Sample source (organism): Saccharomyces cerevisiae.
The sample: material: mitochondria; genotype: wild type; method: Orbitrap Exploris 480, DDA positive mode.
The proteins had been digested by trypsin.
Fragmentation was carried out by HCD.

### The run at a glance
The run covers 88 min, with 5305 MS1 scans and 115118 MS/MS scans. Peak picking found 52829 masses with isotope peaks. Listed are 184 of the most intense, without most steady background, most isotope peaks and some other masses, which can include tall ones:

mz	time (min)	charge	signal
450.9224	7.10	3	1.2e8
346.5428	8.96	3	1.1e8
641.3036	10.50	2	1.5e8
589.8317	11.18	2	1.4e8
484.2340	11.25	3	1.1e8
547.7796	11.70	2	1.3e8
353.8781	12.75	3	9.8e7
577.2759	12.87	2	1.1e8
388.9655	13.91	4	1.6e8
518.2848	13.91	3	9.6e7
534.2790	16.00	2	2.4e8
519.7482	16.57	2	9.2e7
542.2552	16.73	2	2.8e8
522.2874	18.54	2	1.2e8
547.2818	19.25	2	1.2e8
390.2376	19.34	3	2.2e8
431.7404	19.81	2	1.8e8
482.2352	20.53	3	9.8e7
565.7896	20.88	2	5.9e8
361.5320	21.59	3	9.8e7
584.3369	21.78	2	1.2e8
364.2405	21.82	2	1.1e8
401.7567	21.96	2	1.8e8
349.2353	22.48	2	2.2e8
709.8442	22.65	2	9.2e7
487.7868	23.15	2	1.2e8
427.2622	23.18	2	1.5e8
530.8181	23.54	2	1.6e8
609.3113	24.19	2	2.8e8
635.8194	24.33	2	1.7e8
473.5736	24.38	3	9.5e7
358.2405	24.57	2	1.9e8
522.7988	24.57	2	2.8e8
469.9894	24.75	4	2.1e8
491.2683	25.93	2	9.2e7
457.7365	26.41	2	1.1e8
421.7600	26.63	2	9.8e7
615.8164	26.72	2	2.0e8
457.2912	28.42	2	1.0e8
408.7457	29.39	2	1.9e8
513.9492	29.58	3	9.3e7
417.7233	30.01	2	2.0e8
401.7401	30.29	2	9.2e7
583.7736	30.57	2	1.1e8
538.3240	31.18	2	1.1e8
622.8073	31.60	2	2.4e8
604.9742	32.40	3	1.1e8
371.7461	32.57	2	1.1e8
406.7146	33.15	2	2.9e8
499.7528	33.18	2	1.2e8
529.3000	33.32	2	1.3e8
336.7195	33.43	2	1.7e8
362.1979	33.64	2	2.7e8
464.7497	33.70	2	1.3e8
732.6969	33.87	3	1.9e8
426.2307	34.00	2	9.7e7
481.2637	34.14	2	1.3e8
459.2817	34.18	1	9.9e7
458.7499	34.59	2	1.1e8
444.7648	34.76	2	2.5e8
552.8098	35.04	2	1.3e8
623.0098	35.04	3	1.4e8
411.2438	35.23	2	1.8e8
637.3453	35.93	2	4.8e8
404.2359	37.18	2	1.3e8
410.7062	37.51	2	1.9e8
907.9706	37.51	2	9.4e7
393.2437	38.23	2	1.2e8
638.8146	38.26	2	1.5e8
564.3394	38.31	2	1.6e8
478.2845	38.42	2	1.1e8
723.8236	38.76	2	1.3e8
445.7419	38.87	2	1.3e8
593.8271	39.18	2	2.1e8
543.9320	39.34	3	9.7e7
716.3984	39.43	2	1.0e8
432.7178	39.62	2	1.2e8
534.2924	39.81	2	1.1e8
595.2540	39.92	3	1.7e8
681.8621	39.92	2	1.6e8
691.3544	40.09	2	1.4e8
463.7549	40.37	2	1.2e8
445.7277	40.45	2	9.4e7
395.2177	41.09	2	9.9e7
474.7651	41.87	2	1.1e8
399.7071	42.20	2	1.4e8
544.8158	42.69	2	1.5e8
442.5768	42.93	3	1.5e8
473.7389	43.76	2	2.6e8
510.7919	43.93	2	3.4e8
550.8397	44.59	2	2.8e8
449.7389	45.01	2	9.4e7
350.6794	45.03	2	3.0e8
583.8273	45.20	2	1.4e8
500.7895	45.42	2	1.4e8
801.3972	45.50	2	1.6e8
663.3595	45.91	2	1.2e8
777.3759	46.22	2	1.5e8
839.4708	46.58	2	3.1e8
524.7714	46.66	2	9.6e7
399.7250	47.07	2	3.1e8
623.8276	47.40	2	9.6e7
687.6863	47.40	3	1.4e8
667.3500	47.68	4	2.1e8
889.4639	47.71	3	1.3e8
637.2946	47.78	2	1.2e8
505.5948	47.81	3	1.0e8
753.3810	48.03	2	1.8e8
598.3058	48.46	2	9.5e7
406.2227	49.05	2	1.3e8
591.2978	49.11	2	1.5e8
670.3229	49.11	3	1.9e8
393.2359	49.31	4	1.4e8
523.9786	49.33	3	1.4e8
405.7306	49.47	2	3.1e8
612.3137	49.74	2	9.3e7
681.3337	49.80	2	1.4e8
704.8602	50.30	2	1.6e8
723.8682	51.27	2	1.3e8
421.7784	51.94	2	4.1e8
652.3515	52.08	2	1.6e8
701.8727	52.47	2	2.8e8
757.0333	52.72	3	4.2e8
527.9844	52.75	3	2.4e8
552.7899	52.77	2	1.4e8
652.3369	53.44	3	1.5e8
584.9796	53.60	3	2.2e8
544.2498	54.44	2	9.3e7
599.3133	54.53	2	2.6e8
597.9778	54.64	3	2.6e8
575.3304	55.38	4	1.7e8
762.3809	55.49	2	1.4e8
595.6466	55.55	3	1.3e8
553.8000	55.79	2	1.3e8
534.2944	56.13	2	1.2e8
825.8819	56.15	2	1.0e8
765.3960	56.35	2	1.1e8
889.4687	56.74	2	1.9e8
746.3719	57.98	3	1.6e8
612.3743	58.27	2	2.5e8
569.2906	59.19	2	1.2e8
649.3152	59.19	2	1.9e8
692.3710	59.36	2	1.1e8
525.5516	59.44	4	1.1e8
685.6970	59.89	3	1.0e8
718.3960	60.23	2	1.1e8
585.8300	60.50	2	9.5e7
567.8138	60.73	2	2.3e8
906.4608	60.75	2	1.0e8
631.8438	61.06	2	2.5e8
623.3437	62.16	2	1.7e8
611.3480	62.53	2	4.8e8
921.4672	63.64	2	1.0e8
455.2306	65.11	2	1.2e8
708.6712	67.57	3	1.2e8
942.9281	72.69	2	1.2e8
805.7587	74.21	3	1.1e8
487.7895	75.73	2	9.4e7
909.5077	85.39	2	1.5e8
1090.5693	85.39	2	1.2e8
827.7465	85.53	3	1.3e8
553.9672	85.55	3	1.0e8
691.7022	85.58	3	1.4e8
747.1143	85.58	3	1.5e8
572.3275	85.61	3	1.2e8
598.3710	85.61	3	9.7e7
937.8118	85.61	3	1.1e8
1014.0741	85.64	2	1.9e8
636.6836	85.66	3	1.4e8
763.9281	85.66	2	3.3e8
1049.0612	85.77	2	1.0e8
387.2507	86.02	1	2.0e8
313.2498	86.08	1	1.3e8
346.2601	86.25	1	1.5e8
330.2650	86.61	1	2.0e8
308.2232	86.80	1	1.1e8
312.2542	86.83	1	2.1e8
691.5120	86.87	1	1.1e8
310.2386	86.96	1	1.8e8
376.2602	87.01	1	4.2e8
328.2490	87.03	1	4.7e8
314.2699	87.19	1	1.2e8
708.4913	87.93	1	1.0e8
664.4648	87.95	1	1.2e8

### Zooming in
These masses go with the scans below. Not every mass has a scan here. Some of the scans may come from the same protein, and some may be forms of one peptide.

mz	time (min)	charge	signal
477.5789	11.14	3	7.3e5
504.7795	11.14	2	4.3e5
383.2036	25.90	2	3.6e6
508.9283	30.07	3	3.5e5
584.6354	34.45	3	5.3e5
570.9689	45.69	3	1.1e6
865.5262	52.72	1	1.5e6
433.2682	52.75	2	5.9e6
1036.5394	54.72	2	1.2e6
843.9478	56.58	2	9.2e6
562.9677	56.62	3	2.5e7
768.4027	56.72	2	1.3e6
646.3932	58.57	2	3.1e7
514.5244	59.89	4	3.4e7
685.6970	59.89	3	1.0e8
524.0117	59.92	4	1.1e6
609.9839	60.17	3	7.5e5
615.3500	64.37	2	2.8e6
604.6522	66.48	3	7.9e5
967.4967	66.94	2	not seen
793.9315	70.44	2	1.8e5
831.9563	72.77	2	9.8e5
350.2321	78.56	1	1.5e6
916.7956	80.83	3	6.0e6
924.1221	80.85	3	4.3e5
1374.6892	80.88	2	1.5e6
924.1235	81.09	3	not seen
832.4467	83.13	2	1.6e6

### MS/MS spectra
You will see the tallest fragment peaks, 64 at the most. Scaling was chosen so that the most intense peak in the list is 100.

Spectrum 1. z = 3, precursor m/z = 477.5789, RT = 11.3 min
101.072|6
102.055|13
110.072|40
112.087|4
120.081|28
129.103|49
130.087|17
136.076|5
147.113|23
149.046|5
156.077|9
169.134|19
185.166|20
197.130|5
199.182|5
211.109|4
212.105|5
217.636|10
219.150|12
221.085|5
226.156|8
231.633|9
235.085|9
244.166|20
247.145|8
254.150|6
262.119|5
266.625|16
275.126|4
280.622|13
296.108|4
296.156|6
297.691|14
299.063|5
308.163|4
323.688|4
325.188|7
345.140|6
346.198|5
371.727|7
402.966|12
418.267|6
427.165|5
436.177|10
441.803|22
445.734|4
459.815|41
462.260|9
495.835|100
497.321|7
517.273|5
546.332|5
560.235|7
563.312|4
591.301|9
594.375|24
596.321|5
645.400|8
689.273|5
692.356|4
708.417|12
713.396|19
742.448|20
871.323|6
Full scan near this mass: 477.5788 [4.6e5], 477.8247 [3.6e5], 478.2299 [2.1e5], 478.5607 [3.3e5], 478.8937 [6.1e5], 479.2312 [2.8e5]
Plausible peptides:
1) RS(ph)VHEPVQTGLK (almost certain, 98%)
Protein: ATP synthase subunit alpha, mitochondrial (ATP1, P07251)
Peak assignments: y1 at 147.113, y4 at 418.267, y5 at 546.332, y6 at 645.400, y7 at 742.448, y7++ at 371.727, b4 at 560.235, b4++ at 280.622, b5 at 689.273, b5++ at 345.140, y1-H2O at 129.103, y1-NH3 at 130.087, b4-H3PO4 at 462.260, b4-H3PO4++ at 231.633, b5-H3PO4 at 591.301, b5-H3PO4++ at 296.156, int(PVQ) at 325.188, Imm-Q at 101.072, Imm-E at 102.055, Imm-H at 110.072, Imm-R-NH3 at 112.087

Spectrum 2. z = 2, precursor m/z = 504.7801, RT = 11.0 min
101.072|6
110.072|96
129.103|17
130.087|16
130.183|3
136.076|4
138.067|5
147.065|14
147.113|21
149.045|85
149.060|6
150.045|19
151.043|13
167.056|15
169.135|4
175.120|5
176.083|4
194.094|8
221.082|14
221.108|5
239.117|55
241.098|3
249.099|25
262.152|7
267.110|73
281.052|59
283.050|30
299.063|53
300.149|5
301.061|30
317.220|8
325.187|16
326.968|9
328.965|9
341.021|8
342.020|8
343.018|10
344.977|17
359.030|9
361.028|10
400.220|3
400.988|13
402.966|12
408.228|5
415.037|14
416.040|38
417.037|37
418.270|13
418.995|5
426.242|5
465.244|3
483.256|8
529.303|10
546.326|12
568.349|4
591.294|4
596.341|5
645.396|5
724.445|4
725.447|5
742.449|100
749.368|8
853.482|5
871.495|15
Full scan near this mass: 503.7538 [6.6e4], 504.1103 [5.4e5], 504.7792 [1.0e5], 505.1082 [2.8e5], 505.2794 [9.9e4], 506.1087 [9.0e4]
Relative to scan 1, this peptide measures about 422.17 Da lighter. The two peak together, so the shorter may have broken off the longer in the ion source. The peaks in common include that scan's y1, y4, y5, y6 and y7. Shifted by that mass: scan 1's b5 to 267.110 (b2 here).
Plausible peptides:
1) HEPVQTGLK (almost certain, 99%)
Protein: ATP synthase subunit alpha, mitochondrial (ATP1, P07251)
Peak assignments: y1 at 147.113, y3 at 317.220, y4 at 418.270, y5 at 546.326, y6 at 645.396, y7 at 742.449, y8 at 871.495, b2 at 267.110, b5 at 591.294, b7 at 749.368, y1-H2O at 129.103, y1-NH3 at 130.087, y5-NH3 at 529.303, y7-H2O at 724.445, y8-H2O at 853.482, b2-H2O at 249.099, a2 at 239.117, int(PVQ) at 325.187, int(QTGL) at 400.220, int(PVQTG) at 483.256, int(PVQTGL) at 596.341, Imm-Q at 101.072, Imm-H at 110.072

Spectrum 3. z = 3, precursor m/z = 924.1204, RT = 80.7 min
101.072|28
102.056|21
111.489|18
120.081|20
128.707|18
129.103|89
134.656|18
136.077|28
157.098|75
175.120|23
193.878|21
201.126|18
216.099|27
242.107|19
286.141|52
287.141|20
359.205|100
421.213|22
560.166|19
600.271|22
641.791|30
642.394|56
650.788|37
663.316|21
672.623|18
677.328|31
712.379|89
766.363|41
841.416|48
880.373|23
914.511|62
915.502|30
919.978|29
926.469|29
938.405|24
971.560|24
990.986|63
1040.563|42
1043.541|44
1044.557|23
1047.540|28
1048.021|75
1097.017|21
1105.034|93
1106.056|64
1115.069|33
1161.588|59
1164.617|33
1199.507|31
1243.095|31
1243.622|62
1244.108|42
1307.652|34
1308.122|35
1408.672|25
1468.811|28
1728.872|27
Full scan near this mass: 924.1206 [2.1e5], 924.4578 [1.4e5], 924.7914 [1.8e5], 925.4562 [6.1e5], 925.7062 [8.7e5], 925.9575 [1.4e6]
Plausible peptides:
1) GVEYLDLEEEQLSSLEGSQGLIPSR with a sodium ion in place of a proton (+21.982 Da) (unlocalised) (highly likely, 90%)
Protein: Mitochondrial import inner membrane translocase subunit TIM23 (TIM23, P32897)
Peak assignments: y1 at 175.120, y3 at 359.205, y6 at 642.394, y9 at 914.511, y10 at 1043.541, y17++ at 926.469, y18++ at 990.986, y19++ at 1047.540, y20++ at 1105.034, y21++ at 1161.588, y22++ at 1243.095, y23++ at 1307.652, b2 at 157.098, b3 at 286.141, b6 at 677.328, b10 at 1199.507, a2 at 129.103, int(LS) at 201.126, int(SQ) at 216.099, Imm-Q at 101.072, Imm-E at 102.056, Imm-Y at 136.077

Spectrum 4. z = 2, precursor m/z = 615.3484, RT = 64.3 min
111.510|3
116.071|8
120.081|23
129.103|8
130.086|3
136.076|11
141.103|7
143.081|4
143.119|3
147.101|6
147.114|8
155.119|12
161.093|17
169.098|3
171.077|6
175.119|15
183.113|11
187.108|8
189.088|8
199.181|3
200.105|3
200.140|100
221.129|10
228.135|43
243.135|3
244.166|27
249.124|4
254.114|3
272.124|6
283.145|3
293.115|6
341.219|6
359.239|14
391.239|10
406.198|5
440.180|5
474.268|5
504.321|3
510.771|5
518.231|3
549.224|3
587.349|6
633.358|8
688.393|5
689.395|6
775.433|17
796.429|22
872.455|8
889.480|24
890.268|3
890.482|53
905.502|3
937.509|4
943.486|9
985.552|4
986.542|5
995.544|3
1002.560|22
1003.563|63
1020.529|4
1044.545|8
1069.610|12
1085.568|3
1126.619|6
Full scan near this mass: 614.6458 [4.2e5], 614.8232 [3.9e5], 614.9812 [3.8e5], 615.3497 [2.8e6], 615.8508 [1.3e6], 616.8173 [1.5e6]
Plausible peptides:
1) NIINSTIDALR (almost certain, 99%)
Protein: Mitochondrial import inner membrane translocase subunit TIM23 (TIM23, P32897)
Peak assignments: y1 at 175.119, y3 at 359.239, y4 at 474.268, y5 at 587.349, y6 at 688.393, y7 at 775.433, y8 at 889.480, y9 at 1002.560, b2 at 228.135, b3 at 341.219, y8-NH3 at 872.455, a2 at 200.140

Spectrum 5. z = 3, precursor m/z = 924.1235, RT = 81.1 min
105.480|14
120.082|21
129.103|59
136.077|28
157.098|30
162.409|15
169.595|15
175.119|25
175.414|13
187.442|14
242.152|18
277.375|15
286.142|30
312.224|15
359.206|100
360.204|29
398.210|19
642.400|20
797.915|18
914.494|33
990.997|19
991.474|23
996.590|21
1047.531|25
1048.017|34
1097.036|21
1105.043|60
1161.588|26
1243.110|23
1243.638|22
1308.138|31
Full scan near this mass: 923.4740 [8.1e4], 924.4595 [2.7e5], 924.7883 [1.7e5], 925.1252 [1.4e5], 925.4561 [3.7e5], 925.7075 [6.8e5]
Plausible peptides:
1) GVEYLDLEEEQLSSLEGSQGLIPSR plus a sodium ion in place of a proton (+21.982 Da), site not determined (about even, 40%)
Protein: Mitochondrial import inner membrane translocase subunit TIM23 (TIM23, P32897), if the peptide is right
Peak assignments: y1 at 175.119, y3 at 359.206, y6 at 642.400, y18++ at 990.997, y19++ at 1047.531, y20++ at 1105.043, y21++ at 1161.588, y22++ at 1243.110, b2 at 157.098, b3 at 286.142, a2 at 129.103, int(QL) at 242.152, Imm-Y at 136.077

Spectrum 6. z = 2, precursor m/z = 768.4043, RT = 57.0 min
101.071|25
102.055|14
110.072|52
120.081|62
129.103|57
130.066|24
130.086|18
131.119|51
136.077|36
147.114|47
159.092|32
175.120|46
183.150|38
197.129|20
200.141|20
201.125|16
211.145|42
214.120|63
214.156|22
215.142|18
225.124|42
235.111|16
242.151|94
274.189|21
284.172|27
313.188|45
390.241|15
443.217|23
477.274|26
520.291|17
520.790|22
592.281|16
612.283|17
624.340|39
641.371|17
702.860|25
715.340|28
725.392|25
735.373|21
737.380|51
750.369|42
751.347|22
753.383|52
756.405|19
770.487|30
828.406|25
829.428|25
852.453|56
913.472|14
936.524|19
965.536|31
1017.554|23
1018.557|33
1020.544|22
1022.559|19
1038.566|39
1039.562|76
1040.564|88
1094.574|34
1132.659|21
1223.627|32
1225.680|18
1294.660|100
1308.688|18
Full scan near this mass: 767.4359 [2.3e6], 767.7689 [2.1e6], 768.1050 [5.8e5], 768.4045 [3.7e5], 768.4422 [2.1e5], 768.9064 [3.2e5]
Plausible peptides:
1) IQAEELVEFSSGVK (almost certain, 99%)
Protein: ATP synthase subunit alpha, mitochondrial (ATP1, P07251)
Peak assignments: y1 at 147.114, y4 at 390.241, y5 at 477.274, y6 at 624.340, y7 at 753.383, y8 at 852.453, y9 at 965.536, y10 at 1094.574, y11 at 1223.627, y12 at 1294.660, b2 at 242.151, b3 at 313.188, y1-H2O at 129.103, y1-NH3 at 130.086, y7-H2O at 735.373, y13-H2O++ at 702.860, b2-NH3 at 225.124, a2 at 214.156, int(AEEL) at 443.217, Imm-Q at 101.071, Imm-E at 102.055, Imm-F at 120.081

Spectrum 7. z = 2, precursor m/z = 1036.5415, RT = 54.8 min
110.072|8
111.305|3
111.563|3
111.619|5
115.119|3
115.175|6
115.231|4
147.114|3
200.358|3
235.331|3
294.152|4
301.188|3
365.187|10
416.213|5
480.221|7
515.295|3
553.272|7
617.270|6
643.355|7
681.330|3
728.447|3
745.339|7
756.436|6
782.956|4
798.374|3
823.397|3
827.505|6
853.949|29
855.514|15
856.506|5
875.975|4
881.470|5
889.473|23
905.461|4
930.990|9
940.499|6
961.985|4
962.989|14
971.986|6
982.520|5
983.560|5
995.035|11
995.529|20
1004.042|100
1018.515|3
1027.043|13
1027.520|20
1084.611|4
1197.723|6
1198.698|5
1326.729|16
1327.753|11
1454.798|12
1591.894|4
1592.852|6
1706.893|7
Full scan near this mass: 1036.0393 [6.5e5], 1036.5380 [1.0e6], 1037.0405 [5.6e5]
Plausible peptides:
1) RSTVAQLVQTLEQHDAM(ox)K with an M+1 precursor (almost certain, 99%)
Protein: ATP synthase subunit alpha, mitochondrial (ATP1, P07251)
Peak assignments: y1 at 147.114, y2 at 294.152, y3 at 365.187, y4 at 480.221, y5 at 617.270, y6 at 745.339, b5 at 515.295, b6 at 643.355, b7 at 756.436, b8 at 855.514, b9 at 983.560, b10 at 1084.611, b12 at 1326.729, b13 at 1454.798, b15 at 1706.893, b15++ at 853.949, b16++ at 889.473, b17++ at 962.989, y3-CH4SO at 301.188, y4-CH4SO at 416.213, y5-CH4SO at 553.272, y6-CH4SO at 681.330, y16-H2O++ at 905.461, a7 at 728.447, parent-CH4SO++ at 1004.042, parent-H2O++ at 1027.043, parent-NH3++ at 1027.520, Imm-H at 110.072

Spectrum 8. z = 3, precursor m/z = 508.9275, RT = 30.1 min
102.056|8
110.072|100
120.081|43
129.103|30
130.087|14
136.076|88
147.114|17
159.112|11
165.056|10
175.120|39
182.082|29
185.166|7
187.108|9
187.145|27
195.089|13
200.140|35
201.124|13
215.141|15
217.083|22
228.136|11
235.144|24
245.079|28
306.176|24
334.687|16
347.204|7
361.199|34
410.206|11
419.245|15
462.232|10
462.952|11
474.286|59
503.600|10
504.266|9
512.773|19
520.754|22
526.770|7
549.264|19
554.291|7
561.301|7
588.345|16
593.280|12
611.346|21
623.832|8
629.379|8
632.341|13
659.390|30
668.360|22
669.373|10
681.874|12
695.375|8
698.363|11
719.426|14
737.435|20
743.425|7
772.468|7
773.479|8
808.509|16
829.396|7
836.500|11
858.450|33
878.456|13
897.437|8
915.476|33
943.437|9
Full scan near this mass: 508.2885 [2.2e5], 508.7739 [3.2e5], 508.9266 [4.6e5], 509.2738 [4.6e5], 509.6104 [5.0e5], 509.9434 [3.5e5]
Plausible peptides:
1) NIISGPGGMHVDTAR (almost certain, 99%)
Protein: Mitochondrial import inner membrane translocase subunit TIM23 (TIM23, P32897)
Peak assignments: y1 at 175.120, y3 at 347.204, y4 at 462.232, y5 at 561.301, y6 at 698.363, y7 at 829.396, y9 at 943.437, y10++ at 520.754, y11++ at 549.264, b2 at 228.136, a2 at 200.140, Imm-H at 110.072

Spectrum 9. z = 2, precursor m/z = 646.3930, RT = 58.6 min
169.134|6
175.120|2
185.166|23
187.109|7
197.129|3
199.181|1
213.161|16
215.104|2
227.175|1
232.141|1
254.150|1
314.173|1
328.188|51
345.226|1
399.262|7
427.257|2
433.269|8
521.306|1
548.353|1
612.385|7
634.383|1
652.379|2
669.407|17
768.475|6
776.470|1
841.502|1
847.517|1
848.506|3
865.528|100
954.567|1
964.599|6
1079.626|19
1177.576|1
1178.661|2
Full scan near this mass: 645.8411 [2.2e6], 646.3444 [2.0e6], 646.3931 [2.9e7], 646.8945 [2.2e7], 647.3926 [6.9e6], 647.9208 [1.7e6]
Plausible peptides:
1) IVDVPVGPGLLGR (almost certain, 99%)
Protein: ATP synthase subunit alpha, mitochondrial (ATP1, P07251)
Peak assignments: y1 at 175.120, y2 at 232.141, y3 at 345.226, y6 at 612.385, y7 at 669.407, y8 at 768.475, y9 at 865.528, y9++ at 433.269, y10 at 964.599, y11 at 1079.626, b2 at 213.161, b3 at 328.188, b4 at 427.257, y7-NH3 at 652.379, y9-NH3 at 848.506, a2 at 185.166, a4 at 399.262, int(VP-CO) at 169.134, int(VD-CO) at 187.109, int(VP) at 197.129, int(LL-CO) at 199.181, int(VD) at 215.104, int(LL) at 227.175, int(PVG) at 254.150, int(VDV) at 314.173

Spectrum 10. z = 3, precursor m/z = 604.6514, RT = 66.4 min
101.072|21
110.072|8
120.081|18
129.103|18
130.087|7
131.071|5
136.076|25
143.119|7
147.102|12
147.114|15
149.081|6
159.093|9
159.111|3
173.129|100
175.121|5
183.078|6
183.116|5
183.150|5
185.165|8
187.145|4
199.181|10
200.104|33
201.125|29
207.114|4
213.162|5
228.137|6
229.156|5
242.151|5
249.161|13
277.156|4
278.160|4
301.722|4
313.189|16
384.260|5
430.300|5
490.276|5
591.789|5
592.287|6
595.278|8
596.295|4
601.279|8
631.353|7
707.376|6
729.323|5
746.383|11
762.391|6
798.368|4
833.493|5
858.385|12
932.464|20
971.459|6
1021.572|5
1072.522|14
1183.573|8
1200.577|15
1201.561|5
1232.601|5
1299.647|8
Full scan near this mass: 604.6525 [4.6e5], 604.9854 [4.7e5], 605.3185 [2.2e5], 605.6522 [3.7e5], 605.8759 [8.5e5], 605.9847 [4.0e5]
Plausible peptides:
1) TVAQLVQTLEQHDAMK (almost certain, 99%)
Protein: ATP synthase subunit alpha, mitochondrial (ATP1, P07251)
Peak assignments: y1 at 147.114, y5 at 601.279, y7 at 858.385, y8 at 971.459, y9 at 1072.522, y10 at 1200.577, y11 at 1299.647, b2 at 201.125, y1-H2O at 129.103, y1-NH3 at 130.087, y10-H2O++ at 591.789, y13-NH3++ at 762.391, b2-H2O at 183.116, a2 at 173.129, int(AQL) at 313.189, Imm-Q at 101.072, Imm-H at 110.072, y10-H2O++ iso1 at 592.287

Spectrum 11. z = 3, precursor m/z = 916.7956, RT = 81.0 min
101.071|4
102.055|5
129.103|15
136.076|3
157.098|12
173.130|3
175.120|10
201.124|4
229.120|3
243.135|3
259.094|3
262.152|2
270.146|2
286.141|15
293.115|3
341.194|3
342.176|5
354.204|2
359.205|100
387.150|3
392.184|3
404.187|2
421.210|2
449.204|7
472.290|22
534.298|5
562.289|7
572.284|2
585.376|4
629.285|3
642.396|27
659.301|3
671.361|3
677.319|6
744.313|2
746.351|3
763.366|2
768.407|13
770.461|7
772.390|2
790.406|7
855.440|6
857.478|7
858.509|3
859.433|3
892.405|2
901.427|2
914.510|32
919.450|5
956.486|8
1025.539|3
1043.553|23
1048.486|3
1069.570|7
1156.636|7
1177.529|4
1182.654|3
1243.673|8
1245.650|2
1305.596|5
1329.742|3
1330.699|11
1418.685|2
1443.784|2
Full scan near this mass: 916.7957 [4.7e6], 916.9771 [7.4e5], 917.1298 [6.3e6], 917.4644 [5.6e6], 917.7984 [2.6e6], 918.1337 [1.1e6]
Relative to scan 3, this peptide measures about 21.97 Da lighter. Recurring here: scan 3's b2, b3, b6, y1, y3, y6, y9 and y10. Shifted by that mass: scan 3's b10 to 1177.529.
Plausible peptides:
1) GVEYLDLEEEQLSSLEGSQGLIPSR (almost certain, 99%)
Protein: Mitochondrial import inner membrane translocase subunit TIM23 (TIM23, P32897)
Peak assignments: y1 at 175.120, y2 at 262.152, y3 at 359.205, y4 at 472.290, y5 at 585.376, y6 at 642.396, y7 at 770.461, y8 at 857.478, y9 at 914.510, y10 at 1043.553, y11 at 1156.636, y12 at 1243.673, y13 at 1330.699, y14 at 1443.784, b2 at 157.098, b3 at 286.141, b4 at 449.204, b5 at 562.289, b6 at 677.319, b7 at 790.406, b8 at 919.450, b9 at 1048.486, b10 at 1177.529, b11 at 1305.596, b12 at 1418.685, y3-H2O at 341.194, y3-NH3 at 342.176, y10-H2O at 1025.539, b6-H2O at 659.301, b7-H2O at 772.390, b8-H2O at 901.427, a2 at 129.103, a4 at 421.210, a5 at 534.298, int(LS-CO) at 173.130, int(LS) at 201.124, int(VE) at 229.120, int(LE) at 243.135, int(EE) at 259.094, int(EY) at 293.115, int(EEQ) at 387.150, int(VEY) at 392.184, Imm-Q at 101.071, Imm-E at 102.055, Imm-Y at 136.076

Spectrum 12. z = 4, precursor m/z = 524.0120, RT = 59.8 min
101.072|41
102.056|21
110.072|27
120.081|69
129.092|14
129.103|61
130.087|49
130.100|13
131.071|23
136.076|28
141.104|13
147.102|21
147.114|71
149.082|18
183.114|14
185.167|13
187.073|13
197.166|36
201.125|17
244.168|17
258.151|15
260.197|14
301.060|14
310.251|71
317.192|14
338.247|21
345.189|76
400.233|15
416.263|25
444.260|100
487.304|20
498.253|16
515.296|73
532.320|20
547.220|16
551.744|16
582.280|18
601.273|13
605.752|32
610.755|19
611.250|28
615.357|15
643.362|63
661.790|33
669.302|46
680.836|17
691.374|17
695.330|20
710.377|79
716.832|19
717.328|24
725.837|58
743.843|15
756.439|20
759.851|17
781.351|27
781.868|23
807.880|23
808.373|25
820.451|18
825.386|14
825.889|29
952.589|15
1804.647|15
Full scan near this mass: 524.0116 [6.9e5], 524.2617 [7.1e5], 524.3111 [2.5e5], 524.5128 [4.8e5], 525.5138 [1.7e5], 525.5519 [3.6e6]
Plausible peptides:
1) RSTVAQLVQTLEQHDAMK with a potassium ion in place of a proton (+37.956 Da) (unlocalised) (about even, 40%)
Protein: ATP synthase subunit alpha, mitochondrial (ATP1, P07251), if the peptide is right
Peak assignments: y1 at 147.114, y5 at 601.273, y11++ at 669.302, y12++ at 725.837, y14++ at 825.386, b3 at 345.189, b4 at 444.260, b5 at 515.296, b5++ at 258.151, b6 at 643.362, b7 at 756.439, b15+++ at 582.280, y1-H2O at 129.103, y1-NH3 at 130.087, y9-NH3++ at 547.220, y10-H2O++ at 610.755, y10-NH3++ at 611.250, y12-H2O++ at 716.832, y12-NH3++ at 717.328, y13-NH3++ at 781.351, a3 at 317.192, a4 at 416.263, a5 at 487.304, a6 at 615.357, int(TV-H2O) at 183.114, int(DA) at 187.073, int(TV) at 201.125, Imm-Q at 101.072, Imm-H at 110.072

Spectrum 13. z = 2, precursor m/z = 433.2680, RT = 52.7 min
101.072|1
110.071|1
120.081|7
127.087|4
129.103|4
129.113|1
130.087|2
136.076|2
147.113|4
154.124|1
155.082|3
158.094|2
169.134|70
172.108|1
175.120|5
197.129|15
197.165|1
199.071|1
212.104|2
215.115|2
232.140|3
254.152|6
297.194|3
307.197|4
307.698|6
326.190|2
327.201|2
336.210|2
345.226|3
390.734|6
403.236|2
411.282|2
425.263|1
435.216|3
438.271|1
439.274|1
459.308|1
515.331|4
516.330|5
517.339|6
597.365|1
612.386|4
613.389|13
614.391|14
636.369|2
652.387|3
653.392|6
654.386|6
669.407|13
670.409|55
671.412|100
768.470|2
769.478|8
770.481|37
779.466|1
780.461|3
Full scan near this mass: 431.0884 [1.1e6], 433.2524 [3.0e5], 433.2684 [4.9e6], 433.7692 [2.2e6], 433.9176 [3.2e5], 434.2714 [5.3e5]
Relative to scan 9, the neutral mass is about 426.25 Da lighter. The peaks in common include scan 9's y1, y2, y3, y6, y7 and y8.
Plausible peptides:
1) PVGPGLLGR (almost certain, 99%)
Protein: ATP synthase subunit alpha, mitochondrial (ATP1, P07251)
Peak assignments: y1 at 175.120, y2 at 232.140, y3 at 345.226, y5 at 515.331, y6 at 612.386, y7 at 669.407, y8 at 768.470, b2 at 197.129, b3 at 254.152, y1-NH3 at 158.094, y2-NH3 at 215.115, y7-NH3 at 652.387, a2 at 169.134, int(GPG) at 212.104, int(PGLLG) at 438.271, Imm-R at 129.113

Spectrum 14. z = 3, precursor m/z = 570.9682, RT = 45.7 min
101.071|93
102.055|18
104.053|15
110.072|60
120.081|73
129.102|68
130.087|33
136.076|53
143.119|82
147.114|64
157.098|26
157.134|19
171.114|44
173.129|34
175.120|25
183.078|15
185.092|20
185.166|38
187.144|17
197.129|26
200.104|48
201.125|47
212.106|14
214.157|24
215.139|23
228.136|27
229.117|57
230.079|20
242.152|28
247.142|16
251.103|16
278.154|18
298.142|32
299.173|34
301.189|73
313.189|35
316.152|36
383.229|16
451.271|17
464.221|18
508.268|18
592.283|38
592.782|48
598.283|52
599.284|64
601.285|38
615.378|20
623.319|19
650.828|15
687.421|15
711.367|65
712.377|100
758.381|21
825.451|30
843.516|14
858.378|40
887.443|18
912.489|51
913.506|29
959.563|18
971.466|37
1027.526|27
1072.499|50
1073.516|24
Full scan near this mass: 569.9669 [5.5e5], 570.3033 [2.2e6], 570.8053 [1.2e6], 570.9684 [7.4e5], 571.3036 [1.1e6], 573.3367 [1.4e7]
Against scan 10, the neutral mass is about 101.05 Da lighter. Shared peaks include that scan's y1, y5, y7 and y8.
Plausible peptides:
1) VAQLVQTLEQHDAMK (almost certain, 99%)
Protein: ATP synthase subunit alpha, mitochondrial (ATP1, P07251)
Peak assignments: y1 at 147.114, y2 at 278.154, y4 at 464.221, y5 at 601.285, y7 at 858.378, y8 at 971.466, b2 at 171.114, b3 at 299.173, y1-H2O at 129.102, y1-NH3 at 130.087, y10-NH3++ at 592.283, a2 at 143.119, int(AQL) at 313.189, Imm-Q at 101.071, Imm-E at 102.055, Imm-M at 104.053, Imm-H at 110.072, y10-NH3++ iso1 at 592.782

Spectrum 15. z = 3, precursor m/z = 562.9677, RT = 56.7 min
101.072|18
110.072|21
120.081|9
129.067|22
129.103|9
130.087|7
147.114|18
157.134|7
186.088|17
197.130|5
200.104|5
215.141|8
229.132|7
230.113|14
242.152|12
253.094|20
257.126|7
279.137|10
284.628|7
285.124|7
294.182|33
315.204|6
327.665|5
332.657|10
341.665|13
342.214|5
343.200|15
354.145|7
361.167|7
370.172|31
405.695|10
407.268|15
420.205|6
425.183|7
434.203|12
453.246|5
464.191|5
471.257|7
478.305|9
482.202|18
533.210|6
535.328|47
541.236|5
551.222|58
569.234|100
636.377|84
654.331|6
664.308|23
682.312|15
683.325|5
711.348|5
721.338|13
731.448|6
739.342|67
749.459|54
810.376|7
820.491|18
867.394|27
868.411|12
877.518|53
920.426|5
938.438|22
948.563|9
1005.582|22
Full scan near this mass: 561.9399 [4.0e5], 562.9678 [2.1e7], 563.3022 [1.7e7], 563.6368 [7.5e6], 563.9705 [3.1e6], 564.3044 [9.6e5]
Plausible peptides:
1) HDTAGSIGAGALTGALFK (almost certain, 99%)
Protein: Mitochondrial import inner membrane translocase subunit TIM23 (TIM23, P32897)
Peak assignments: y1 at 147.114, y2 at 294.182, y3 at 407.268, y4 at 478.305, y5 at 535.328, y6 at 636.377, y7 at 749.459, y8 at 820.491, y9 at 877.518, y10 at 948.563, y11 at 1005.582, b2 at 253.094, b3 at 354.145, b4 at 425.183, b5 at 482.202, b6 at 569.234, b6++ at 285.124, b7 at 682.312, b7++ at 341.665, b8 at 739.342, b8++ at 370.172, b9 at 810.376, b9++ at 405.695, b10 at 867.394, b10++ at 434.203, b11 at 938.438, y1-H2O at 129.103, y1-NH3 at 130.087, y7-H2O at 731.448, b5-H2O at 464.191, b6-H2O at 551.222, b7-H2O at 664.308, b7-H2O++ at 332.657, b8-H2O at 721.338, b8-H2O++ at 361.167, b11-H2O at 920.426, a6 at 541.236, a8 at 711.348, int(AG-CO) at 101.072, int(AG) at 129.067, int(GAG) at 186.088, int(LT-H2O) at 197.130, int(AGA) at 200.104, int(LT) at 215.141, int(TAG) at 230.113, int(IGA) at 242.152, int(GAGA) at 257.126, int(GALT) at 343.200, Imm-H at 110.072, Imm-F at 120.081

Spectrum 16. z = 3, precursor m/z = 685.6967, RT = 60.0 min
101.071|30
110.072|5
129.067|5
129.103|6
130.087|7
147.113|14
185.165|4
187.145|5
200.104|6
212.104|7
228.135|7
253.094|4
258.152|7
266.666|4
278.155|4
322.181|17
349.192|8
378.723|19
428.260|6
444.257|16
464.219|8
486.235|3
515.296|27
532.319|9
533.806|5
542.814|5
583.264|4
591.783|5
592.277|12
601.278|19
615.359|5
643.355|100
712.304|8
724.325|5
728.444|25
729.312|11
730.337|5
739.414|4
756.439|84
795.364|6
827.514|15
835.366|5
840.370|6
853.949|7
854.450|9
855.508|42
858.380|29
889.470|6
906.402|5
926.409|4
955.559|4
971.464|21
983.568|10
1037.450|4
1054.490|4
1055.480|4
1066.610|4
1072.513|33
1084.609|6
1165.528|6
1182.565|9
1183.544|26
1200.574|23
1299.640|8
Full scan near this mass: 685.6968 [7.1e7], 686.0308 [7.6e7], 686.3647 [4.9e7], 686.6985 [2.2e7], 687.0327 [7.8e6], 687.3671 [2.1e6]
Against scan 10, this peptide measures about 243.14 Da heavier. The peaks in common include scan 10's y1, y5, y7, y8, y9, y10 and y11. Moved by the same mass: scan 10's b2 to 444.257 (b4 here).
Plausible peptides:
1) RSTVAQLVQTLEQHDAMK (almost certain, 99%)
Protein: ATP synthase subunit alpha, mitochondrial (ATP1, P07251)
Peak assignments: y1 at 147.113, y2 at 278.155, y3 at 349.192, y4 at 464.219, y5 at 601.278, y7 at 858.380, y8 at 971.464, y8++ at 486.235, y9 at 1072.513, y10 at 1200.574, y11 at 1299.640, b4 at 444.257, b5 at 515.296, b5++ at 258.152, b6 at 643.355, b6++ at 322.181, b7 at 756.439, b7++ at 378.723, b8 at 855.508, b8++ at 428.260, b9 at 983.568, b10 at 1084.609, b10++ at 542.814, b15++ at 853.949, b16++ at 889.470, y1-H2O at 129.103, y1-NH3 at 130.087, y5-H2O at 583.264, y6-NH3 at 712.304, y7-H2O at 840.370, y9-NH3 at 1055.480, y10-H2O at 1182.565, y10-NH3 at 1183.544, y10-H2O++ at 591.783, y10-NH3++ at 592.277, b7-NH3 at 739.414, b10-H2O at 1066.610, b10-H2O++ at 533.806, a6 at 615.359, a7 at 728.444, a8 at 827.514, int(AQ) at 200.104, int(VQ) at 228.135, int(HD) at 253.094, Imm-Q at 101.071, Imm-H at 110.072, b15++ iso1 at 854.450

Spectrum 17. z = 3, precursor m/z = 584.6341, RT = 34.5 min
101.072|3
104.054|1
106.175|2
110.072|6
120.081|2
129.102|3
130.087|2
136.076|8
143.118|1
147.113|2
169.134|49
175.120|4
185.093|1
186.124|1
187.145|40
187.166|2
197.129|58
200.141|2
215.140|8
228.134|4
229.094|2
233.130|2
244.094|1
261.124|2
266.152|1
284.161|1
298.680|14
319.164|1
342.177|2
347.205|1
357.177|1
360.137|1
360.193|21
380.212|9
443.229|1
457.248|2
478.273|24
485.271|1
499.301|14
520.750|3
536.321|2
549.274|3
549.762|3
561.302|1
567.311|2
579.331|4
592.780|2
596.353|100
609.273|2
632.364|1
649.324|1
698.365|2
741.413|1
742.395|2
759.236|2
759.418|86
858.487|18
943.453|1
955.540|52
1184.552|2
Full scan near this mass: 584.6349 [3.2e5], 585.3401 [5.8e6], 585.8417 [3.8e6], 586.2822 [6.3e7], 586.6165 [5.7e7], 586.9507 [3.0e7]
Compared with scan 8, this peptide measures about 227.12 Da heavier. Shared peaks include scan 8's y1, y3, y5, y6, y9 and y10++.
Plausible peptides:
1) INNIISGPGGMHVDTAR (highly likely, 90%)
Protein: Mitochondrial import inner membrane translocase subunit TIM23 (TIM23, P32897)
Peak assignments: y1 at 175.120, y3 at 347.205, y5 at 561.302, y6 at 698.365, y9 at 943.453, y10++ at 520.750, y12 at 1184.552, y12++ at 592.780, y13++ at 649.324, b2 at 228.134, b3 at 342.177, a2 at 200.141, Imm-M at 104.054, Imm-H at 110.072

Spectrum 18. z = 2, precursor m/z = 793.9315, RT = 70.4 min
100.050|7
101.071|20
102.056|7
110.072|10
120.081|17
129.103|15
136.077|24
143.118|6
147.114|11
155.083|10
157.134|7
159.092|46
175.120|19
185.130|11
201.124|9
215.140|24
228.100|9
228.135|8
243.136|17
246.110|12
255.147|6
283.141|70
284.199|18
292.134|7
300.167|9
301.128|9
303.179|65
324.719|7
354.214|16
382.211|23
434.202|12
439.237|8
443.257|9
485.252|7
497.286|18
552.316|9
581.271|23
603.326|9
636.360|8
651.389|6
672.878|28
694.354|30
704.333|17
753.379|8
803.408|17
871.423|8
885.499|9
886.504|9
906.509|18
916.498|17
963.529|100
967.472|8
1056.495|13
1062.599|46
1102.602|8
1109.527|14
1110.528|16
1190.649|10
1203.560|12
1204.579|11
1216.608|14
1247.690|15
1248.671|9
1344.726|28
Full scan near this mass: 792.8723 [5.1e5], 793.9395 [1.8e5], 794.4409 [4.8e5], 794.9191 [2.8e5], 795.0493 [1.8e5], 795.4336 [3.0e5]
Plausible peptides:
1) LEPGQVGIVLFGSDR (almost certain, 99%)
Protein: ATP synthase subunit alpha, mitochondrial (ATP1, P07251)
Peak assignments: y1 at 175.120, y4 at 434.202, y5 at 581.271, y6 at 694.354, y8 at 906.509, y9 at 963.529, y10 at 1062.599, y11 at 1190.649, y12 at 1247.690, y13 at 1344.726, y13++ at 672.878, b2 at 243.136, a2 at 215.140, int(PGQ) at 283.141, int(PGQV) at 382.211, int(PGQVGI) at 552.316, Imm-Q at 101.071, Imm-E at 102.056, Imm-F at 120.081

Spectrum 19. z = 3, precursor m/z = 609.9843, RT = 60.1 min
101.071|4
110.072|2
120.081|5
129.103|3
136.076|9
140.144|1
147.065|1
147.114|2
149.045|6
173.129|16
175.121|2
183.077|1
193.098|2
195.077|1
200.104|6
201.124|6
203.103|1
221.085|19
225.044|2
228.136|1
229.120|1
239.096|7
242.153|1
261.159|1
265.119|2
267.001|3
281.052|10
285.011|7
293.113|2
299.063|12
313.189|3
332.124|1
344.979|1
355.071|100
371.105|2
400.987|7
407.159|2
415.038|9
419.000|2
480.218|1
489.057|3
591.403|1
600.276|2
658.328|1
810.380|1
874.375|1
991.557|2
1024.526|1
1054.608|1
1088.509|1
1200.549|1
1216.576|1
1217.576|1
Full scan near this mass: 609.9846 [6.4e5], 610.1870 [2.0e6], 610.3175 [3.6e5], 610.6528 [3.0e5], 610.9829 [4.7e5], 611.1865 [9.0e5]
Against scan 10, the neutral mass is about 16.00 Da heavier. Recurring here: that scan's b2 and y1. Moved by the same mass: scan 10's y7 to 874.375, y9 to 1088.509, y10 to 1216.576.
Plausible peptides:
1) TVAQLVQTLEQHDAM(ox)K (highly likely, 90%)
Protein: ATP synthase subunit alpha, mitochondrial (ATP1, P07251)
Peak assignments: y1 at 147.114, y4 at 480.218, y7 at 874.375, y9 at 1088.509, y10 at 1216.576, y11++ at 658.328, b2 at 201.124, y1-H2O at 129.103, y7-CH4SO at 810.380, y10-NH3++ at 600.276, a2 at 173.129, Imm-Q at 101.071, Imm-H at 110.072, y10 iso1 at 1217.576

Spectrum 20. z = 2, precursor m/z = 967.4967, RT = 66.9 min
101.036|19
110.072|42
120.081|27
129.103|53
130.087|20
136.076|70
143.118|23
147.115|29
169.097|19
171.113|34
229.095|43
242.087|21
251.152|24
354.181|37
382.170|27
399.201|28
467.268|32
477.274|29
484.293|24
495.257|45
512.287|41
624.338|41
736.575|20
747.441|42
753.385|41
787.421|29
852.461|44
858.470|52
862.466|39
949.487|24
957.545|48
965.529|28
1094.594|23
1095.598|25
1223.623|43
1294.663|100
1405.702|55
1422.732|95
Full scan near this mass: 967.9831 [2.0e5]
Relative to scan 6, this peptide measures about 398.18 Da heavier. The peaks in common include that scan's y5, y6, y7, y8, y9, y10, y11 and y12.
Plausible peptides:
1) GLNNIQAEELVEFSSGVK (almost certain, 99%)
Protein: ATP synthase subunit alpha, mitochondrial (ATP1, P07251)
Peak assignments: y1 at 147.115, y5 at 477.274, y6 at 624.338, y7 at 753.385, y8 at 852.461, y9 at 965.529, y10 at 1094.594, y11 at 1223.623, y12 at 1294.663, y13 at 1422.732, b2 at 171.113, b4 at 399.201, b5 at 512.287, y1-H2O at 129.103, y1-NH3 at 130.087, y13-NH3 at 1405.702, b4-NH3 at 382.170, b5-NH3 at 495.257, a2 at 143.118, a5 at 484.293, int(NN) at 229.095, Imm-F at 120.081, y10 iso1 at 1095.598

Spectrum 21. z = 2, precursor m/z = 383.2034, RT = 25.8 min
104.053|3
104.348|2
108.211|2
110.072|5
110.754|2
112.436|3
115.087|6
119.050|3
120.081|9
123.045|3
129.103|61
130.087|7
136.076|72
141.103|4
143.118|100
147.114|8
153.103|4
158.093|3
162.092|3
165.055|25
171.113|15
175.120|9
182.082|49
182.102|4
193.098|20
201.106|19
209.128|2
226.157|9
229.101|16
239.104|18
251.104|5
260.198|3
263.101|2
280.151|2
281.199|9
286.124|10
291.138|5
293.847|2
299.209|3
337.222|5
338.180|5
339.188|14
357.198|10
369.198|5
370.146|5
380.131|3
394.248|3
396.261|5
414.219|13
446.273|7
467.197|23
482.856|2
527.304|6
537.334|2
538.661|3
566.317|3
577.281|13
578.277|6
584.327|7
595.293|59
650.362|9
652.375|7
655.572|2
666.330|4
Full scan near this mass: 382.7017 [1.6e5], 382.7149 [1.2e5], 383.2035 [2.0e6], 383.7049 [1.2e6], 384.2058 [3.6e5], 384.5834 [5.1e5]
Plausible peptides:
1) GLKPMGY (highly likely, 95%)
Protein: Mitochondrial import inner membrane translocase subunit TIM23 (TIM23, P32897)
Peak assignments: y1 at 182.082, y2 at 239.104, y3 at 370.146, y4 at 467.197, y5 at 595.293, b2 at 171.113, b3 at 299.209, b4 at 396.261, b5 at 527.304, b6 at 584.327, b2-H2O at 153.103, b3-H2O at 281.199, b6-H2O at 566.317, a2 at 143.118, int(PM-CO) at 201.106, int(KP) at 226.157, int(PM) at 229.101, int(PMG) at 286.124, int(KPM) at 357.198, int(KPMG) at 414.219, Imm-M at 104.053, Imm-Y at 136.076

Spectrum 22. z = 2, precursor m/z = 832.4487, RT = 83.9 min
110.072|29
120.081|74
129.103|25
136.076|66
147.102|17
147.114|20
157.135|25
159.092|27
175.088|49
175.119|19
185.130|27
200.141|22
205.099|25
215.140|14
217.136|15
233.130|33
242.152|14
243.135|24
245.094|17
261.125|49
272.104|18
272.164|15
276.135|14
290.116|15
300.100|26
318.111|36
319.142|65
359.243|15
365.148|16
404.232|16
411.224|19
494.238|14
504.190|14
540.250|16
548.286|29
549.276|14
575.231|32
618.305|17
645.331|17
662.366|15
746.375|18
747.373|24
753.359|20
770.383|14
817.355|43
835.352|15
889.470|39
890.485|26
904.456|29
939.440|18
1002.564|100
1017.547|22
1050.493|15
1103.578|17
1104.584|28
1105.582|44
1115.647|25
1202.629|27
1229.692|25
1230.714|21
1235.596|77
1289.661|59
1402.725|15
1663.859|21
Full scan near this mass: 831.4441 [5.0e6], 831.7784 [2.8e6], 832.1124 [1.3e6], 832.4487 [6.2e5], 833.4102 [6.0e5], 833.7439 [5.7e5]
Compared with scan 4, the neutral mass is about 434.20 Da heavier. The peaks in common include that scan's y1, y3 and y9.
Plausible peptides:
1) ALSYNIINSTIDALR (highly likely, 90%)
Protein: Mitochondrial import inner membrane translocase subunit TIM23 (TIM23, P32897)
Peak assignments: y1 at 175.119, y3 at 359.243, y9 at 1002.564, y10 at 1115.647, y11 at 1229.692, b2 at 185.130, b3 at 272.164, b5 at 549.276, b6 at 662.366, b8 at 889.470, b6-NH3 at 645.331, a2 at 157.135, int(SYN) at 365.148, Imm-Y at 136.076

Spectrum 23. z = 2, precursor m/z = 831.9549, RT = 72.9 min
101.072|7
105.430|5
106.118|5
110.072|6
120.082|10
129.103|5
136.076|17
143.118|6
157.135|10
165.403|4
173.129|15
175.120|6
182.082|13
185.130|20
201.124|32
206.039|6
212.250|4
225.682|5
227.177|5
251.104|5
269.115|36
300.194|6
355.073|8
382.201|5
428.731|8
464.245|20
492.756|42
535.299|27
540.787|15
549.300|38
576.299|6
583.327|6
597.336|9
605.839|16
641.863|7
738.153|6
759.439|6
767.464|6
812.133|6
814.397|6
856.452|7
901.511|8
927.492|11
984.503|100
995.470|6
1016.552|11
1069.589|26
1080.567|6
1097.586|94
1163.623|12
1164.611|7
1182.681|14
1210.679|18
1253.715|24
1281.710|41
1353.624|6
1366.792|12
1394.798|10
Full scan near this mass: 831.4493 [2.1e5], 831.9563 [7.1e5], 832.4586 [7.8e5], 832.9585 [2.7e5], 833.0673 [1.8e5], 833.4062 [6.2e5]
Plausible peptides:
1) RGPFLGNNAGILALSY (almost certain, 99%)
Protein: Mitochondrial import inner membrane translocase subunit TIM23 (TIM23, P32897)
Peak assignments: y1 at 182.082, y2 at 269.115, y3 at 382.201, b8 at 856.452, b8++ at 428.731, b9 at 927.492, b9++ at 464.245, b10 at 984.503, b10++ at 492.756, b11 at 1097.586, b11++ at 549.300, b12 at 1210.679, b12++ at 605.839, b13 at 1281.710, b14 at 1394.798, y2-H2O at 251.104, b11-NH3 at 1080.567, b11-NH3++ at 540.787, b12-NH3++ at 597.336, a11 at 1069.589, a12 at 1182.681, a13 at 1253.715, int(LA-CO) at 157.135, int(LS-CO) at 173.129, int(LA) at 185.130, int(LS) at 201.124, int(IL) at 227.177, Imm-F at 120.082, Imm-Y at 136.076

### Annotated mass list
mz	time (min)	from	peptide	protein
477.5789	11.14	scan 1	RS(ph)VHEPVQTGLK	ATP1
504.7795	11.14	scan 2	HEPVQTGLK	ATP1
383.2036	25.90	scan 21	GLKPMGY	TIM23
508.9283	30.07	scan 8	NIISGPGGMHVDTAR	TIM23
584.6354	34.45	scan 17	INNIISGPGGMHVDTAR	TIM23
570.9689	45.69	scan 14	VAQLVQTLEQHDAMK	ATP1
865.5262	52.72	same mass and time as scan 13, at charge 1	PVGPGLLGR	ATP1
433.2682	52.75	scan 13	PVGPGLLGR	ATP1
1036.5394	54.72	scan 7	RSTVAQLVQTLEQHDAM(ox)K with an M+1 precursor	ATP1
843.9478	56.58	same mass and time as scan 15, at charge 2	HDTAGSIGAGALTGALFK	TIM23
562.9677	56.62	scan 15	HDTAGSIGAGALTGALFK	TIM23
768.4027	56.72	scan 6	IQAEELVEFSSGVK	ATP1
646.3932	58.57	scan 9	IVDVPVGPGLLGR	ATP1
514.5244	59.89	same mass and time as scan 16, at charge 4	RSTVAQLVQTLEQHDAMK	ATP1
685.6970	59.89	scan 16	RSTVAQLVQTLEQHDAMK	ATP1
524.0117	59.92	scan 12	RSTVAQLVQTLEQHDAMK, carrying a potassium ion in place of a proton (+37.956 Da) at an undetermined site (only a guess)	ATP1, if the peptide is right
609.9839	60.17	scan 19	TVAQLVQTLEQHDAM(ox)K	ATP1
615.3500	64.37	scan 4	NIINSTIDALR	TIM23
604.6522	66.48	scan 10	TVAQLVQTLEQHDAMK	ATP1
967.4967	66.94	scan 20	GLNNIQAEELVEFSSGVK	ATP1
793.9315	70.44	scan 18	LEPGQVGIVLFGSDR	ATP1
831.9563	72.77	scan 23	RGPFLGNNAGILALSY	TIM23
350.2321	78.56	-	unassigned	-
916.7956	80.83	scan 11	GVEYLDLEEEQLSSLEGSQGLIPSR	TIM23
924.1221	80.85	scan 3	GVEYLDLEEEQLSSLEGSQGLIPSR, carrying a sodium ion in place of a proton (+21.982 Da) at an undetermined site	TIM23
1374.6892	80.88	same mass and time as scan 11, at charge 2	GVEYLDLEEEQLSSLEGSQGLIPSR	TIM23
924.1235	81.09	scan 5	GVEYLDLEEEQLSSLEGSQGLIPSR with a sodium ion in place of a proton (+21.982 Da) (unlocalised) (only a guess)	TIM23, if the peptide is right
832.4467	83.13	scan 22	ALSYNIINSTIDALR	TIM23

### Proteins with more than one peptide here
- Scans 1, 2, 6, 7, 9, 10, 13, 14, 16, 18, 19 and 20: 10 peptides of ATP synthase subunit alpha, mitochondrial (ATP1, P07251). These scans cover residues 80-97, 103-117, 131-143, 177-188 and 247-264 of its 545 residues. Scan 12 may belong here too.
- Scans 3, 4, 8, 11, 15, 17, 21, 22 and 23: 8 peptides of Mitochondrial import inner membrane translocase subunit TIM23 (TIM23, P32897). These scans cover residues 41-57, 67-91, 144-170, 173-190 and 194-200 of its 222 residues. Scan 5 may belong here too.